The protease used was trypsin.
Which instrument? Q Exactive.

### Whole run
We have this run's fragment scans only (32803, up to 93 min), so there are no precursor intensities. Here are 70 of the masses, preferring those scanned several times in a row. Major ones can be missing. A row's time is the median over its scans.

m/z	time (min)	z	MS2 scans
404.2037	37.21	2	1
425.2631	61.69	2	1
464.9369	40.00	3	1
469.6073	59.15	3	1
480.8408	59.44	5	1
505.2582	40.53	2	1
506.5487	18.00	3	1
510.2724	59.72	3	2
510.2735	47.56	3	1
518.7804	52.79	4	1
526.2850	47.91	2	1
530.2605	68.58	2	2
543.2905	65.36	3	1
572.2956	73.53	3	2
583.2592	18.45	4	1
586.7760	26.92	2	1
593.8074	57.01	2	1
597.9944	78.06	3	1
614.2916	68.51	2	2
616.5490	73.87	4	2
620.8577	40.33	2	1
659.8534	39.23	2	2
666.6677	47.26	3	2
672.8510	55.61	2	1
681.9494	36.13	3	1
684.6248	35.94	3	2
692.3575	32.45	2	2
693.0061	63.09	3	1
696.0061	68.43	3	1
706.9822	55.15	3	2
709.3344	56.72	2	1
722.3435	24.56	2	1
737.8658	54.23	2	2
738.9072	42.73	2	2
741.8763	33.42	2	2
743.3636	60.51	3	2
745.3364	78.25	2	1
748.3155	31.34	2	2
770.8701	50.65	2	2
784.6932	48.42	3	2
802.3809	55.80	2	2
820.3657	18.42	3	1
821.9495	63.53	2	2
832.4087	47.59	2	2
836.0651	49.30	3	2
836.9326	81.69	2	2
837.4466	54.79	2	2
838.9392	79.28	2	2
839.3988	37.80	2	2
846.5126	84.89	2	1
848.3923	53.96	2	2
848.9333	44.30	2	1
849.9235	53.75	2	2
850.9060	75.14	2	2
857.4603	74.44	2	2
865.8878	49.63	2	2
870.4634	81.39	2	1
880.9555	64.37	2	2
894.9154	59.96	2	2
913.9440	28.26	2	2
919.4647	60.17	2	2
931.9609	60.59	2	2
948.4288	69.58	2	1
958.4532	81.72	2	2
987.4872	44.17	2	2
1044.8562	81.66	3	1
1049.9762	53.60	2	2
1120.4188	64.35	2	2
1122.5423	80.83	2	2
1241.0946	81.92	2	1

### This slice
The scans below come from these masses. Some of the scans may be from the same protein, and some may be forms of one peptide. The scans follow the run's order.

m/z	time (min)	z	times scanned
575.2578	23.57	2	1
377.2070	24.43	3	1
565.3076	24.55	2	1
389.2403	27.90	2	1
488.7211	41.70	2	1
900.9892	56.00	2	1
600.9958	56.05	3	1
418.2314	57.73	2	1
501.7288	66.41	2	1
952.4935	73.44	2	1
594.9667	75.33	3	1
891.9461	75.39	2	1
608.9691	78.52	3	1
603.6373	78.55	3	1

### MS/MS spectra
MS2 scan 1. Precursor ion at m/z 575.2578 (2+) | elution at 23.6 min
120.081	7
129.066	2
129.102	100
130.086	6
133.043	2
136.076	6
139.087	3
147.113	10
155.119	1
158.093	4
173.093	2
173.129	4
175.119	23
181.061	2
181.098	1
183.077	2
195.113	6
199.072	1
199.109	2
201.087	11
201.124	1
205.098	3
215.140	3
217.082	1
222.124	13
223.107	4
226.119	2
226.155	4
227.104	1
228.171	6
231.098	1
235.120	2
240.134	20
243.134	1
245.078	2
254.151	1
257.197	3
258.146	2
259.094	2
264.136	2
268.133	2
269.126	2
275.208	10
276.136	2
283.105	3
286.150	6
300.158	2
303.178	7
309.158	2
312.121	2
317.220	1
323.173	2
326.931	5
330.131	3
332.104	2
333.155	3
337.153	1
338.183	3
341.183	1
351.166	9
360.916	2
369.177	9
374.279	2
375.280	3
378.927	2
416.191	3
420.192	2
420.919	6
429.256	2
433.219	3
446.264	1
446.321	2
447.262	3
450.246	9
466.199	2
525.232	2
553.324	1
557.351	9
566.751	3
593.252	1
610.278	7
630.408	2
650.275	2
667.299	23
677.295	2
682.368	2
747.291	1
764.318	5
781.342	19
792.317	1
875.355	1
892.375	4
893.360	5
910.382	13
Ions assigned:
- immonium F, 120.081
- immonium C(cam), 133.043
- y1-NH3, 158.093
- y1, 175.119
- b2-H2O, 222.124
- b2-NH3, 223.107
- b2, 240.134
- internal-KE, 258.146
- internal-FQ, 276.136
- y2-NH3, 286.150
- y2, 303.178
- internal-NGC(+57.02), 332.104
- a3, 341.183
- b3-H2O, 351.166
- b3, 369.177
- y3-NH3, 433.219
- y3, 450.246
- b4-NH3, 466.199
- precursor-NH3^2, 566.751
- y4-NH3, 593.252
- y4, 610.278
- y5-NH3, 650.275
- y5, 667.299
- y6-NH3, 764.318
- y6, 781.342
- y7-H2O, 892.375
- y7-NH3, 893.360
- y7, 910.382
Sequence: (-17.03)-QKENGC(+57.02)FQR
Conf.: high, 99%

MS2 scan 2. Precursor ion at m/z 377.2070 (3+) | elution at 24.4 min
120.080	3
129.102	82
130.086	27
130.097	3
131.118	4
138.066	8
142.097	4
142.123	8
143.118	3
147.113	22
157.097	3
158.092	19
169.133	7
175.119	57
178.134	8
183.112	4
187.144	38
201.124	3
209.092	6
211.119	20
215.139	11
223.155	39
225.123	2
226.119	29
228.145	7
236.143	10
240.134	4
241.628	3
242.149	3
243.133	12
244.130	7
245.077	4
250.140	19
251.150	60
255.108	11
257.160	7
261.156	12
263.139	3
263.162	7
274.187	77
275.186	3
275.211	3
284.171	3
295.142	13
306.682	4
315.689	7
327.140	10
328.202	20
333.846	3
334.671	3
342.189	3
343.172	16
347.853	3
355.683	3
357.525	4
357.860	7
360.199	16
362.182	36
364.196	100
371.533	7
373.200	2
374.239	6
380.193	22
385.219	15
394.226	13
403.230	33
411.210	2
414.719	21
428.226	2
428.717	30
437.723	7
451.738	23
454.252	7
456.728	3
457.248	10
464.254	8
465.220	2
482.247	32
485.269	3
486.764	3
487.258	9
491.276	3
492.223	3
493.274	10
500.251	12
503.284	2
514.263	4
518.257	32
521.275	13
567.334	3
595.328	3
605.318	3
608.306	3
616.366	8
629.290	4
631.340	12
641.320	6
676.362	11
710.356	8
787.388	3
Ions assigned:
- y1-NH3, 158.092
- y1, 175.119
- b2-NH3, 211.119
- b2, 228.145
- b4-NH3^2, 241.628
- internal-DE, 245.077
- b4^2, 250.140
- y2-NH3, 257.160
- y2, 274.187
- b5^2, 306.682
- b3, 343.172
- b6-NH3^2, 355.683
- b6^2, 364.196
- precursor-NH3^3, 371.533
- y3-H2O, 385.219
- y6^2, 394.226
- y3, 403.230
- b7^2, 428.717
- y7^2, 451.738
- b4-NH3, 482.247
- y4-H2O, 500.251
- internal-RLDE, 514.263
- y4, 518.257
- y8-NH3^2, 521.275
- b5-NH3, 595.328
- y5, 631.340
- b6-NH3, 710.356
Sequence: ARDRLDEVR
Conf.: high, 99%

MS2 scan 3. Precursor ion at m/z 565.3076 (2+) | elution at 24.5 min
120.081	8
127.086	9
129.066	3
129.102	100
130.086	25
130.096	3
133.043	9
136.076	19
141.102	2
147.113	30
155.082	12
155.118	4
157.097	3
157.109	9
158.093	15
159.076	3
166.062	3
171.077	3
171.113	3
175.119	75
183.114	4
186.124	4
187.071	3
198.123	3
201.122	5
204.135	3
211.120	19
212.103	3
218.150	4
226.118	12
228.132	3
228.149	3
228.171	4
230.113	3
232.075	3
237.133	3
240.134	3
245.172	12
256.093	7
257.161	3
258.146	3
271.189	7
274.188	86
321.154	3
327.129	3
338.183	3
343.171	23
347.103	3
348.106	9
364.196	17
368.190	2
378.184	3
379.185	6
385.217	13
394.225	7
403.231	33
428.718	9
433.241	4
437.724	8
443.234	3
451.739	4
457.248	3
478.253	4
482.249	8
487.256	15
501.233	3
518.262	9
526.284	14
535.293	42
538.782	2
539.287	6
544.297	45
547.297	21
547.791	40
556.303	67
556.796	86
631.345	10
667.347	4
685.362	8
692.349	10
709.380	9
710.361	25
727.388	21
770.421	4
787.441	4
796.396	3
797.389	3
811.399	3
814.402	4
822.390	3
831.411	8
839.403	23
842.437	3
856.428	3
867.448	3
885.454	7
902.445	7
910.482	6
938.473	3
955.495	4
The same neutral mass as scan 2, in a different charge state and at about the same time. The peaks in common include that scan's b7^2, y1, y2, y3, y4, y5, y6^2 and y7^2.
Ions assigned:
- y1-H2O, 157.109
- y1-NH3, 158.093
- y1, 175.119
- b2-NH3, 211.120
- b2, 228.149
- y2-NH3, 257.161
- y2, 274.188
- b3, 343.171
- b6^2, 364.196
- y3-H2O, 385.217
- y6^2, 394.225
- y3, 403.231
- b7^2, 428.718
- y7^2, 451.739
- b8^2, 478.253
- b4-NH3, 482.249
- y4-NH3, 501.233
- y4, 518.262
- precursor-H2O^2, 556.303
- precursor-NH3^2, 556.796
- y5, 631.345
- b6-H2O, 709.380
- b6-NH3, 710.361
- b6, 727.388
- y6-NH3, 770.421
- y6, 787.441
- b7-NH3, 839.403
- b7, 856.428
- b8-NH3, 938.473
- b8, 955.495
Sequence: ARDRLDEVR
Conf.: high, 99%

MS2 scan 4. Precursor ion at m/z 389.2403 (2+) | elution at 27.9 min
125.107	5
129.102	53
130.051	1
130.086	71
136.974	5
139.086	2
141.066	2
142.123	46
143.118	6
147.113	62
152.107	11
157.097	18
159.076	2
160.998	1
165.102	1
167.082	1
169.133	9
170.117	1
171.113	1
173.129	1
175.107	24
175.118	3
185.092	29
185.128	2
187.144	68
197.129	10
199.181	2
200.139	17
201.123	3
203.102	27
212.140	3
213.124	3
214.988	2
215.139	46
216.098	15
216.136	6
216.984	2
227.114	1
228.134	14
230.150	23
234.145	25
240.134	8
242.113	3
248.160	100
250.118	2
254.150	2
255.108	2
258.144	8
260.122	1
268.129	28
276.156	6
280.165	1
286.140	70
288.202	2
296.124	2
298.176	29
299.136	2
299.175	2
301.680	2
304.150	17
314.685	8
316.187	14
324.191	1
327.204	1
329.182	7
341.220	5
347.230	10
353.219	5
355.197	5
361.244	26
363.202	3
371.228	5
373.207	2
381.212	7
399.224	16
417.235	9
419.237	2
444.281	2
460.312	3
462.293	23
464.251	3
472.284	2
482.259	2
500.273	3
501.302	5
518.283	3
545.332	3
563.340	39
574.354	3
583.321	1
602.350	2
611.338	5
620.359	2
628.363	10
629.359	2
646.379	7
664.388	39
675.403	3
Ions assigned:
- y1-H2O, 129.102
- y1-NH3, 130.086
- y1, 147.113
- internal-TT-CO, 175.107
- internal-TT-H2O, 185.092
- a2, 187.144
- b2-H2O, 197.129
- internal-TT, 203.102
- b2, 215.139
- y2-H2O, 230.150
- y2, 248.160
- internal-TTT-H2O, 286.140
- b3-H2O, 298.176
- internal-TTT, 304.150
- b3, 316.187
- y3, 361.244
- b4-H2O, 399.224
- b4, 417.235
- y4-H2O, 444.281
- y4, 462.293
- y5-H2O, 545.332
- y5, 563.340
- y6-H2O, 646.379
- y6, 664.388
Sequence: ITTTITK
Conf.: high, 99%

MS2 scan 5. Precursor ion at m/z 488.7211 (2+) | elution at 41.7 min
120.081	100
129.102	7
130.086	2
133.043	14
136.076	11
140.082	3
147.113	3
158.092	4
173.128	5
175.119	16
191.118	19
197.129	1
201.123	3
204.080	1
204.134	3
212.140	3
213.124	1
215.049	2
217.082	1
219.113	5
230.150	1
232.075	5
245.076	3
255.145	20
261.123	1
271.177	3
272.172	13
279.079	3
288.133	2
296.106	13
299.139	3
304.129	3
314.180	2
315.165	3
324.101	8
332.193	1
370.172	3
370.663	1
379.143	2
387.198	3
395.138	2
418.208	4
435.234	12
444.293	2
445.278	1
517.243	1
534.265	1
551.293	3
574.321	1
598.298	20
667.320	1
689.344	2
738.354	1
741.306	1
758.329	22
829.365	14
Ions assigned:
- immonium F, 120.081
- immonium C(cam), 133.043
- immonium Y, 136.076
- y1-NH3, 158.092
- y1, 175.119
- a2, 191.118
- internal-AC(+57.02)-CO, 204.080
- b2, 219.113
- internal-AC(+57.02), 232.075
- y2-NH3, 255.145
- internal-YP, 261.123
- y2, 272.172
- internal-C(+57.02)Y-CO, 296.106
- internal-C(+57.02)Y, 324.101
- b3, 379.143
- internal-AC(+57.02)Y, 395.138
- y3-NH3, 418.208
- y3, 435.234
- y4, 598.298
- y5-NH3, 741.306
- y5, 758.329
- y6, 829.365
Sequence: FAC(+57.02)YYPR
Conf.: high, 99%

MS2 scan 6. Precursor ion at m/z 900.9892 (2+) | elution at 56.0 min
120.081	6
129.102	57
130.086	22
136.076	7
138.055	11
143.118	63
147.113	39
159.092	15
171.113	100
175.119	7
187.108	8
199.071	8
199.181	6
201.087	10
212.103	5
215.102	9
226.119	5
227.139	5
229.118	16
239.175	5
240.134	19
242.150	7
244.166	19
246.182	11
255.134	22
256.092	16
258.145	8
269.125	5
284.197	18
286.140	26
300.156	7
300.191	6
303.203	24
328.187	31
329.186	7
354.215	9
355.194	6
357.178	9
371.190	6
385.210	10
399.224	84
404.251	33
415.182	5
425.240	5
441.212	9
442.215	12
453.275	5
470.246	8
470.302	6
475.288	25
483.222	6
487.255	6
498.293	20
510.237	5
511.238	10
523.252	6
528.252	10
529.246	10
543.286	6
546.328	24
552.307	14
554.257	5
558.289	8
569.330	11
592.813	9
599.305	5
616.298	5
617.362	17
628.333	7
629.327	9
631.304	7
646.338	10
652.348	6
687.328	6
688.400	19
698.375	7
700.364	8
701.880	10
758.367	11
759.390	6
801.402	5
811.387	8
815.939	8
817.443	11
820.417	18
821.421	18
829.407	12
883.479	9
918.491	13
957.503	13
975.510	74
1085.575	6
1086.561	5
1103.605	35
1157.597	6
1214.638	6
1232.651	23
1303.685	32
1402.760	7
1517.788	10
Ions assigned:
- y1-H2O, 129.102
- y1-NH3, 130.086
- a2, 143.118
- y1, 147.113
- b2, 171.113
- internal-DV-CO, 187.108
- internal-AE, 201.087
- internal-DV, 215.102
- internal-LD, 229.118
- internal-EK-H2O, 240.134
- y2, 246.182
- internal-EK, 258.145
- b3, 284.197
- internal-DVA, 286.140
- internal-VAE, 300.156
- y3, 303.203
- internal-VLD, 328.187
- b4, 399.224
- y4, 404.251
- internal-DVAE, 415.182
- y5, 475.288
- b5, 498.293
- y6, 546.328
- y12^2, 552.307
- b6, 569.330
- b12^2, 592.813
- y7, 617.362
- b13^2, 628.333
- y14^2, 652.348
- y8, 688.400
- b7, 698.375
- y15^2, 701.880
- y16^2, 759.390
- y17^2, 815.939
- y9, 817.443
- y10, 918.491
- y11-H2O, 957.503
- y11, 975.510
- y12, 1103.605
- y13-H2O, 1214.638
- y13, 1232.651
- y14, 1303.685
- y15, 1402.760
- y16, 1517.788
Sequence: AVLDVAEKGTEAAAATGVK
Conf.: medium, 75%

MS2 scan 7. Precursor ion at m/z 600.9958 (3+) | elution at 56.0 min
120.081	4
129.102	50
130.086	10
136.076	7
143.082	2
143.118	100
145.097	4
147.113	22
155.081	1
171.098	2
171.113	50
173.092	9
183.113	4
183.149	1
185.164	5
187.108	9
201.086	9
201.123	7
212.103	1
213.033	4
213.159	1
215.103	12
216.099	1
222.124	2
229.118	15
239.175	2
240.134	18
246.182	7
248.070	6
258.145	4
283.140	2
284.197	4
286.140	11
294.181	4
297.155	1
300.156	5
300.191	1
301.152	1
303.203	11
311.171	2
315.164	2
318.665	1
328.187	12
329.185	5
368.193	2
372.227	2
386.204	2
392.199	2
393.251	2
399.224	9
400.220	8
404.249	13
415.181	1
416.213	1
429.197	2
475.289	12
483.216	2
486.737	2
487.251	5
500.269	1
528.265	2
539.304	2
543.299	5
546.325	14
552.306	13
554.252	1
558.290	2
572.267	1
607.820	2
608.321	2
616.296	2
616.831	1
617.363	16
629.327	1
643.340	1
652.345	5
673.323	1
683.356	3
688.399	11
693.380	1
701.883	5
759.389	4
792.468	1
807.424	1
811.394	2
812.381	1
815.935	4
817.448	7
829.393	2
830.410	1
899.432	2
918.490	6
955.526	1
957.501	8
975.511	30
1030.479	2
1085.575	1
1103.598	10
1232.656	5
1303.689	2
Ions assigned:
- y1-H2O, 129.102
- y1-NH3, 130.086
- internal-AA, 143.082
- a2, 143.118
- internal-AT-CO, 145.097
- y1, 147.113
- internal-AT-H2O, 155.081
- b2, 171.113
- internal-AT, 173.092
- internal-VL-CO, 185.164
- internal-DV-CO, 187.108
- internal-AE, 201.086
- internal-LD-CO, 201.123
- internal-VL, 213.159
- internal-DV, 215.103
- internal-LD, 229.118
- internal-EK-H2O, 240.134
- y2, 246.182
- internal-EK, 258.145
- b3, 284.197
- internal-DVA, 286.140
- internal-EKG-H2O, 297.155
- internal-VAE, 300.156
- internal-AATG, 301.152
- y3, 303.203
- internal-AEK-H2O, 311.171
- internal-EKG, 315.164
- internal-VLD, 328.187
- internal-AEK, 329.185
- internal-AEKG, 386.204
- b4, 399.224
- y9-H2O^2, 400.220
- y4, 404.249
- internal-DVAE, 415.181
- internal-EKGT, 416.213
- y5, 475.289
- y12-H2O^2, 543.299
- y6, 546.325
- y12^2, 552.306
- y13-H2O^2, 607.820
- y13-NH3^2, 608.321
- y13^2, 616.831
- y7, 617.363
- y14-H2O^2, 643.340
- y14^2, 652.345
- y8, 688.399
- y15^2, 701.883
- y16^2, 759.389
- y17-NH3^2, 807.424
- y17^2, 815.935
- y9, 817.448
- y10, 918.490
- y11-H2O, 957.501
- y11, 975.511
- y12, 1103.598
- y13, 1232.656
- y14, 1303.689
Sequence: AVLDVAEKGTEAAAATGVK
Conf.: medium, 75%

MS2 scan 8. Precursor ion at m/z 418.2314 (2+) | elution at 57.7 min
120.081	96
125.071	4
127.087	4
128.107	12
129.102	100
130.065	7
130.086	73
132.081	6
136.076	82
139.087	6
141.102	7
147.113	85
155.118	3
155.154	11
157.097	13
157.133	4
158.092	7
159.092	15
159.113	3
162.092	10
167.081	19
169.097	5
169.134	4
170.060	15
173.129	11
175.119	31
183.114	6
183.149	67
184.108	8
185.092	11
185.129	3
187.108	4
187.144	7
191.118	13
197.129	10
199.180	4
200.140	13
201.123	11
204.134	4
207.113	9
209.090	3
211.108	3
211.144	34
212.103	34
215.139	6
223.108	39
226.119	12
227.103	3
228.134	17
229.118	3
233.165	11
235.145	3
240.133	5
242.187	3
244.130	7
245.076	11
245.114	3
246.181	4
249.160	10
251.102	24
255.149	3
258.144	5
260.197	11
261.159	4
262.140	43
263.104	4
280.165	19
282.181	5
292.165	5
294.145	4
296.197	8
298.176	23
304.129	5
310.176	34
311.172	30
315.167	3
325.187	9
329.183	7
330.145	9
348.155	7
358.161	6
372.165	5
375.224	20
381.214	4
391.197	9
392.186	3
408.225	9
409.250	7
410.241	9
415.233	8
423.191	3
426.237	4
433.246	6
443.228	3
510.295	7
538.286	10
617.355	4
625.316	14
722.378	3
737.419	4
Ions assigned:
- y1-H2O, 129.102
- y1-NH3, 130.086
- immonium Y, 136.076
- y1, 147.113
- a2, 157.097
- b2-H2O, 167.081
- b2, 185.092
- y2-H2O, 244.130
- y2-NH3, 245.114
- y2, 262.140
- b3-H2O, 330.145
- b3, 348.155
- y3, 375.224
- b4-H2O, 443.228
Sequence: PSYLIDK
Conf.: low, 60%

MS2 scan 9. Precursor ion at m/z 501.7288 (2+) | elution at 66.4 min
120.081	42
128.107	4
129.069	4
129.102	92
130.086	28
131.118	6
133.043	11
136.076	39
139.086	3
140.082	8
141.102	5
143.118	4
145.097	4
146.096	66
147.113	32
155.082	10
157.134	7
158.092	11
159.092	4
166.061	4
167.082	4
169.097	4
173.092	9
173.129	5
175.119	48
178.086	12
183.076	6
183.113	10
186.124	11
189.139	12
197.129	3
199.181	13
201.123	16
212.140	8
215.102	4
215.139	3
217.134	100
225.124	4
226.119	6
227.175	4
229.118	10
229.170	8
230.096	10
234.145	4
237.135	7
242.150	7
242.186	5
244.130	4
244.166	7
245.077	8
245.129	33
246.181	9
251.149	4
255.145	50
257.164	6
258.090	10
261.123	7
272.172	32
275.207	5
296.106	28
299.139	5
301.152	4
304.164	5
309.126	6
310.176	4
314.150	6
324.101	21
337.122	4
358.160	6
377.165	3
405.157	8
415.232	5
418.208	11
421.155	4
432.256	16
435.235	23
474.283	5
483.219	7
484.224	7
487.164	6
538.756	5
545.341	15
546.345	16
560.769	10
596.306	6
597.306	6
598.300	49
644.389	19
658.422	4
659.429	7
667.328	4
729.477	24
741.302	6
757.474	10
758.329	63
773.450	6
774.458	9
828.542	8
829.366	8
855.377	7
Against scan 5, the neutral mass is about 26.02 Da heavier. Shared peaks include scan 5's y1, y2, y3, y4, y5 and y6. Moved by the same mass: that scan's b2 to 245.129, b3 to 405.157.
Ions assigned:
- immonium F, 120.081
- immonium C(cam), 133.043
- immonium Y, 136.076
- a1, 146.096
- y1-NH3, 158.092
- y1, 175.119
- a2, 217.134
- b2, 245.129
- y2-NH3, 255.145
- internal-YP, 261.123
- y2, 272.172
- internal-C(+57.02)Y-CO, 296.106
- internal-C(+57.02)Y, 324.101
- a3, 377.165
- b3, 405.157
- y3-NH3, 418.208
- y3, 435.235
- internal-C(+57.02)YY, 487.164
- y4, 598.300
- y5-NH3, 741.302
- y5, 758.329
- y6, 829.366
Sequence: (+26.02)-FAC(+57.02)YYPR
Conf.: fairly high, 85%

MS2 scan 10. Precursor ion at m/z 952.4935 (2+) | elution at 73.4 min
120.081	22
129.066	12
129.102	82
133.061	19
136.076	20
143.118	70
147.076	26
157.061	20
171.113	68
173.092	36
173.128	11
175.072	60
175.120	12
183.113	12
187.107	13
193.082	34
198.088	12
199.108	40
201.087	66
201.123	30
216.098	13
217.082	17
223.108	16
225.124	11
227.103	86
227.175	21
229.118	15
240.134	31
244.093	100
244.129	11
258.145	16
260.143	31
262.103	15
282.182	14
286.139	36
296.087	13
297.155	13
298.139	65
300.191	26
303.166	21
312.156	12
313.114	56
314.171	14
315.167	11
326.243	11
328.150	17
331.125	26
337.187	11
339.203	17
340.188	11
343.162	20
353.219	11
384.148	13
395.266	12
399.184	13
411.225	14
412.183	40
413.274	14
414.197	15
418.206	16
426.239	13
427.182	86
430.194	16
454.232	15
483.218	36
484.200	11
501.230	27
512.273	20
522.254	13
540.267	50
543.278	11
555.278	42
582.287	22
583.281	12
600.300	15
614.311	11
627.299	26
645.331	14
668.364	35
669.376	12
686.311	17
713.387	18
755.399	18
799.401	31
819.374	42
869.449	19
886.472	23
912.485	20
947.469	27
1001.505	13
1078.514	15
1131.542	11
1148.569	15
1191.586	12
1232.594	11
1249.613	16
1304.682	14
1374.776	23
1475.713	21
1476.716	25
Ions assigned:
- a2, 143.118
- b2, 171.113
- y2-H2O, 175.072
- y2, 193.082
- a3, 258.145
- y3-H2O, 262.103
- internal-SVL-H2O, 282.182
- b3, 286.139
- internal-QSV-H2O, 297.155
- internal-PEA, 298.139
- internal-SVL, 300.191
- internal-DQS-H2O, 313.114
- internal-AEL, 314.171
- internal-QSV, 315.167
- internal-VLL, 326.243
- internal-DQS, 331.125
- internal-VDQ, 343.162
- internal-SVLL, 413.274
- b4, 414.197
- internal-PEAE, 427.182
- internal-VDQS, 430.194
- b5-H2O, 483.218
- b5-NH3, 484.200
- b5, 501.230
- internal-PEAEL, 540.267
- b6-H2O, 582.287
- b6-NH3, 583.281
- b6, 600.300
- internal-PEAELS, 627.299
- b7, 713.387
- y8, 819.374
- y9, 947.469
- y10, 1078.514
- y11, 1191.586
- y12, 1304.682
Sequence: AVDQSVLLMKPEAELSSS
Conf.: fairly high, 90%

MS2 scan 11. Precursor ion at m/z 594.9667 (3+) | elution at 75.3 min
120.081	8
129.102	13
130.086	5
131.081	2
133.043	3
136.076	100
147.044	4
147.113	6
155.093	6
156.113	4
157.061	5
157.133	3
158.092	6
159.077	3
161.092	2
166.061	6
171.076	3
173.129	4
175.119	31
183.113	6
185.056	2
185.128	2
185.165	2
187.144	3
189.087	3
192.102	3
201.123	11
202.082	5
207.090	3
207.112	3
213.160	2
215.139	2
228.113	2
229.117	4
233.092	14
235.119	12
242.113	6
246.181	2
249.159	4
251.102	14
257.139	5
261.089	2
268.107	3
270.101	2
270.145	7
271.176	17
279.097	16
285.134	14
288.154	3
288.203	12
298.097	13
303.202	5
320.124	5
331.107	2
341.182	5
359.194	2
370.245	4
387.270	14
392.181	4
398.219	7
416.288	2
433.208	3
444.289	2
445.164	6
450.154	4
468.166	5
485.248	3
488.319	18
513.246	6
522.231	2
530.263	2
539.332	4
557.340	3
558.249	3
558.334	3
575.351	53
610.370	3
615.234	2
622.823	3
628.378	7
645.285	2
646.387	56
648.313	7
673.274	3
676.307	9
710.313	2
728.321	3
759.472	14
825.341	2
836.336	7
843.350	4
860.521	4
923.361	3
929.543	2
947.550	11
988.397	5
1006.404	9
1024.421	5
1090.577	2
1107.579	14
Ions assigned:
- immonium F, 120.081
- internal-AS-CO, 131.081
- immonium C(cam), 133.043
- immonium Y, 136.076
- internal-LA-CO, 157.133
- y1-NH3, 158.092
- internal-AS, 159.077
- internal-ST-CO, 161.092
- internal-ST-H2O, 171.076
- internal-TV-CO, 173.129
- y1, 175.119
- internal-TV-H2O, 183.113
- internal-LA, 185.128
- internal-VL-CO, 185.165
- internal-TL-CO, 187.144
- internal-ST, 189.087
- internal-TV, 201.123
- internal-VL, 213.160
- internal-TL, 215.139
- internal-DL, 229.117
- a2, 251.102
- internal-FH-CO, 257.139
- b2-H2O, 261.089
- internal-HC(+57.02)-CO, 270.101
- internal-STV-H2O, 270.145
- y2-NH3, 271.176
- b2, 279.097
- internal-FH, 285.134
- internal-STV, 288.154
- y2, 288.203
- internal-HC(+57.02), 298.097
- internal-ASTV, 359.194
- y3-NH3, 370.245
- y3, 387.270
- b3, 392.181
- internal-LFH, 398.219
- internal-FHC(+57.02), 445.164
- y4, 488.319
- internal-DLFH, 513.246
- y5-H2O, 557.340
- internal-LFHC(+57.02), 558.249
- y5, 575.351
- y11^2, 622.823
- y6-H2O, 628.378
- y6, 646.387
- a5, 648.313
- b5, 676.307
- y7, 759.472
- b6, 836.336
- y8, 860.521
- y9-H2O, 929.543
- y9, 947.550
- b8-H2O, 1006.404
- b8, 1024.421
- y10, 1107.579
Sequence: YDLFHC(+57.02)STLASTVLR
Conf.: high, 99%

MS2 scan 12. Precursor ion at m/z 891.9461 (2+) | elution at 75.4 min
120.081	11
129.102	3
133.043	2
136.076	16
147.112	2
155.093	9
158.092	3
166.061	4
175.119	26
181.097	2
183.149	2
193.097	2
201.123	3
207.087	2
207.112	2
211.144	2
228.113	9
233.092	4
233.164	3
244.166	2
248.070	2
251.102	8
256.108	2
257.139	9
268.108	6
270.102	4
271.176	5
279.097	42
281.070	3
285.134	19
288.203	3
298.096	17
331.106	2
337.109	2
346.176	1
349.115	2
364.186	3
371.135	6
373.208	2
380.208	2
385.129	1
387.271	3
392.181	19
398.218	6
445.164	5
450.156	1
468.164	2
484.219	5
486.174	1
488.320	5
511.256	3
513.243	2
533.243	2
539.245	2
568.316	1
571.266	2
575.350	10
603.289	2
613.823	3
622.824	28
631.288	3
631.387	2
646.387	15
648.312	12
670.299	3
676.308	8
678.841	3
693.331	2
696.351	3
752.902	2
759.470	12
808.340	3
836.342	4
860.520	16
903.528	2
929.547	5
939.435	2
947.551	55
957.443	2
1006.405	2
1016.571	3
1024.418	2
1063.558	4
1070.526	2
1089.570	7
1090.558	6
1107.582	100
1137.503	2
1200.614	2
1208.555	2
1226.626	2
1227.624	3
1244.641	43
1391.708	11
The same neutral mass as scan 11, in a different charge state and at about the same time. Recurring here: scan 11's y4, y5, y6, y7, y8, y9, y10 and y11^2.
Ions assigned:
- immonium F, 120.081
- immonium C(cam), 133.043
- immonium Y, 136.076
- y1-NH3, 158.092
- y1, 175.119
- internal-TV, 201.123
- internal-C(+57.02)S, 248.070
- a2, 251.102
- internal-FH-CO, 257.139
- internal-HC(+57.02)-CO, 270.102
- y2-NH3, 271.176
- b2, 279.097
- internal-FH, 285.134
- y2, 288.203
- internal-HC(+57.02), 298.096
- internal-C(+57.02)ST-H2O, 331.106
- internal-C(+57.02)ST, 349.115
- a3, 364.186
- internal-STLA, 373.208
- internal-HC(+57.02)S, 385.129
- y3, 387.271
- b3, 392.181
- internal-LFH, 398.218
- internal-FHC(+57.02), 445.164
- internal-HC(+57.02)ST, 486.174
- y4, 488.320
- a4, 511.256
- internal-DLFH, 513.243
- b4, 539.245
- y5, 575.350
- y11-H2O^2, 613.823
- y11^2, 622.824
- y6, 646.387
- a5, 648.312
- b5, 676.308
- y13^2, 752.902
- y7, 759.470
- a6, 808.340
- b6, 836.342
- y8, 860.520
- y9-H2O, 929.547
- y9, 947.551
- b8-H2O, 1006.405
- b8, 1024.418
- y10-H2O, 1089.570
- y10-NH3, 1090.558
- y10, 1107.582
- b9, 1137.503
- y11-H2O, 1226.626
- y11-NH3, 1227.624
- y11, 1244.641
- y12, 1391.708
Sequence: YDLFHC(+57.02)STLASTVLR
Conf.: high, 99%

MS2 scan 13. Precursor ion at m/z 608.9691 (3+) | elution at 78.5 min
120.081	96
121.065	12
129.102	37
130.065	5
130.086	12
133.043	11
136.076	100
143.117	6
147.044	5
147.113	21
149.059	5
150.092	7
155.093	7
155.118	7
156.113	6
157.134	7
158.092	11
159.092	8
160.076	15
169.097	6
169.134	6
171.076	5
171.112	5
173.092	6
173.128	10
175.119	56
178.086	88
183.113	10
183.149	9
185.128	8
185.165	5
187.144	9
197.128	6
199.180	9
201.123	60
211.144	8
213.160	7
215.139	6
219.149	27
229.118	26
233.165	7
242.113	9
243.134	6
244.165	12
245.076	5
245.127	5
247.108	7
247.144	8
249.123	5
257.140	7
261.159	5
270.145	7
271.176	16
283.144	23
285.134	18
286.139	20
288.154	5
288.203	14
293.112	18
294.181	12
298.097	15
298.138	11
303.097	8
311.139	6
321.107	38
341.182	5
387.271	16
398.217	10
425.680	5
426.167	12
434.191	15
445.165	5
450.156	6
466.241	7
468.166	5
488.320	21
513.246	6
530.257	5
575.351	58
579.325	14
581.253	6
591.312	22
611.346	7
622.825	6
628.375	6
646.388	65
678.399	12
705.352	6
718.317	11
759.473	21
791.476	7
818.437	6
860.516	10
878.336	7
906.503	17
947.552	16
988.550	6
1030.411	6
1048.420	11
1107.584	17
Relative to scan 11, the neutral mass is about 42.01 Da heavier. Shared peaks include scan 11's y4, y5, y6, y7, y8, y9, y10 and y11^2. Moved by the same mass: scan 11's b2 to 321.107, b3 to 434.191, b5 to 718.317.
Ions assigned:
- immonium F, 120.081
- immonium C(cam), 133.043
- immonium Y, 136.076
- internal-LA-CO, 157.134
- y1-NH3, 158.092
- internal-TV-CO, 173.128
- y1, 175.119
- a1, 178.086
- internal-TV-H2O, 183.113
- internal-LA, 185.128
- internal-VL-CO, 185.165
- internal-TL-CO, 187.144
- internal-TL-H2O, 197.128
- internal-TV, 201.123
- internal-VL, 213.160
- internal-TL, 215.139
- internal-DL, 229.118
- internal-LF-CO, 233.165
- internal-FH-CO, 257.140
- internal-LF, 261.159
- internal-STV-H2O, 270.145
- y2-NH3, 271.176
- internal-FH, 285.134
- internal-STV, 288.154
- y2, 288.203
- a2, 293.112
- internal-HC(+57.02), 298.097
- b2-H2O, 303.097
- b2, 321.107
- y3, 387.271
- internal-LFH, 398.217
- b3, 434.191
- internal-FHC(+57.02), 445.165
- y4, 488.320
- internal-DLFH, 513.246
- y5, 575.351
- y11^2, 622.825
- y6-H2O, 628.375
- y6, 646.388
- b5, 718.317
- y7, 759.473
- y8, 860.516
- y9, 947.552
- b8-H2O, 1048.420
- y10, 1107.584
Sequence: (+42.01)-YDLFHC(+57.02)STLASTVLR
Conf.: fairly high, 90%

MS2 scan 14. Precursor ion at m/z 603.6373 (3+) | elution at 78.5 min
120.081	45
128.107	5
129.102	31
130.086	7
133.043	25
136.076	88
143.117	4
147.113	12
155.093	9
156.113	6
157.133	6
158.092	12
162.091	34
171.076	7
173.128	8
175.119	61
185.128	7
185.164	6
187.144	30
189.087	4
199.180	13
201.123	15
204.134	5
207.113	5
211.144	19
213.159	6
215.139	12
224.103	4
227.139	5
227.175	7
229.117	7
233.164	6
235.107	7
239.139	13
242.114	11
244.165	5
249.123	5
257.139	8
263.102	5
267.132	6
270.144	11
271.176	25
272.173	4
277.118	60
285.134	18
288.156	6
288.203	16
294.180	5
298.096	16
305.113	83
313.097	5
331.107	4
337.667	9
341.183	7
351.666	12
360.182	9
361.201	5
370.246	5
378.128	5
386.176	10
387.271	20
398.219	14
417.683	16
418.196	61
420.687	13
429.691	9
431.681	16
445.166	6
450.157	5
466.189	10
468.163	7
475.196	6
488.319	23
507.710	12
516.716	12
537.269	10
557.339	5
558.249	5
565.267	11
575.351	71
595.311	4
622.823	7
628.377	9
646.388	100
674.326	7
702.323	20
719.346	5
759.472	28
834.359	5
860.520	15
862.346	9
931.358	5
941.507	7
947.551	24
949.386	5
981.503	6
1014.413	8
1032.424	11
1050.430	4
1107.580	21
Relative to scan 11, the neutral mass is about 26.01 Da heavier. Recurring here: scan 11's y4, y5, y6, y7, y8, y9, y10 and y11^2. Moved by the same mass: scan 11's b2 to 305.113, b3 to 418.196, b5 to 702.323, b8 to 1050.430.
Ions assigned:
- immonium F, 120.081
- immonium C(cam), 133.043
- immonium Y, 136.076
- internal-LA-CO, 157.133
- y1-NH3, 158.092
- a1, 162.091
- internal-ST-H2O, 171.076
- internal-TV-CO, 173.128
- y1, 175.119
- internal-LA, 185.128
- internal-VL-CO, 185.164
- internal-TL-CO, 187.144
- internal-ST, 189.087
- internal-TV, 201.123
- internal-VL, 213.159
- internal-TL, 215.139
- internal-DL, 229.117
- internal-FH-CO, 257.139
- internal-STV-H2O, 270.144
- y2-NH3, 271.176
- a2, 277.118
- internal-FH, 285.134
- internal-STV, 288.156
- y2, 288.203
- internal-HC(+57.02), 298.096
- b2, 305.113
- b5^2, 351.666
- y3-NH3, 370.246
- y3, 387.271
- internal-LFH, 398.219
- b3, 418.196
- b6^2, 431.681
- internal-FHC(+57.02), 445.166
- b7-H2O^2, 466.189
- b7^2, 475.196
- y4, 488.319
- b8-H2O^2, 516.716
- a4, 537.269
- y5-H2O, 557.339
- internal-LFHC(+57.02), 558.249
- b4, 565.267
- y5, 575.351
- y11^2, 622.823
- y6-H2O, 628.377
- y6, 646.388
- a5, 674.326
- b5, 702.323
- y7, 759.472
- y8, 860.520
- y9, 947.551
- b7, 949.386
- b8-H2O, 1032.424
- b8, 1050.430
- y10, 1107.580
Sequence: (+26.02)-YDLFHC(+57.02)STLASTVLR
Conf.: fairly high, 90%

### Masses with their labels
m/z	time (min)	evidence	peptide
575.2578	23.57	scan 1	(-17.03)-QKENGC(+57.02)FQR
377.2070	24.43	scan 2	ARDRLDEVR
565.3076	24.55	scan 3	ARDRLDEVR
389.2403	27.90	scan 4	ITTTITK
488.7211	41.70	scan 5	FAC(+57.02)YYPR
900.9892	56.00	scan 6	AVLDVAEKGTEAAAATGVK (uncertain)
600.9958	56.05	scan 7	AVLDVAEKGTEAAAATGVK (uncertain)
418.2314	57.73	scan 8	PSYLIDK (uncertain)
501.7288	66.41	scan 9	(+26.02)-FAC(+57.02)YYPR
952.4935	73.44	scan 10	AVDQSVLLMKPEAELSSS
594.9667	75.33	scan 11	YDLFHC(+57.02)STLASTVLR
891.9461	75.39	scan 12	YDLFHC(+57.02)STLASTVLR
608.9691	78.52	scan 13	(+42.01)-YDLFHC(+57.02)STLASTVLR
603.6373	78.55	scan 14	(+26.02)-YDLFHC(+57.02)STLASTVLR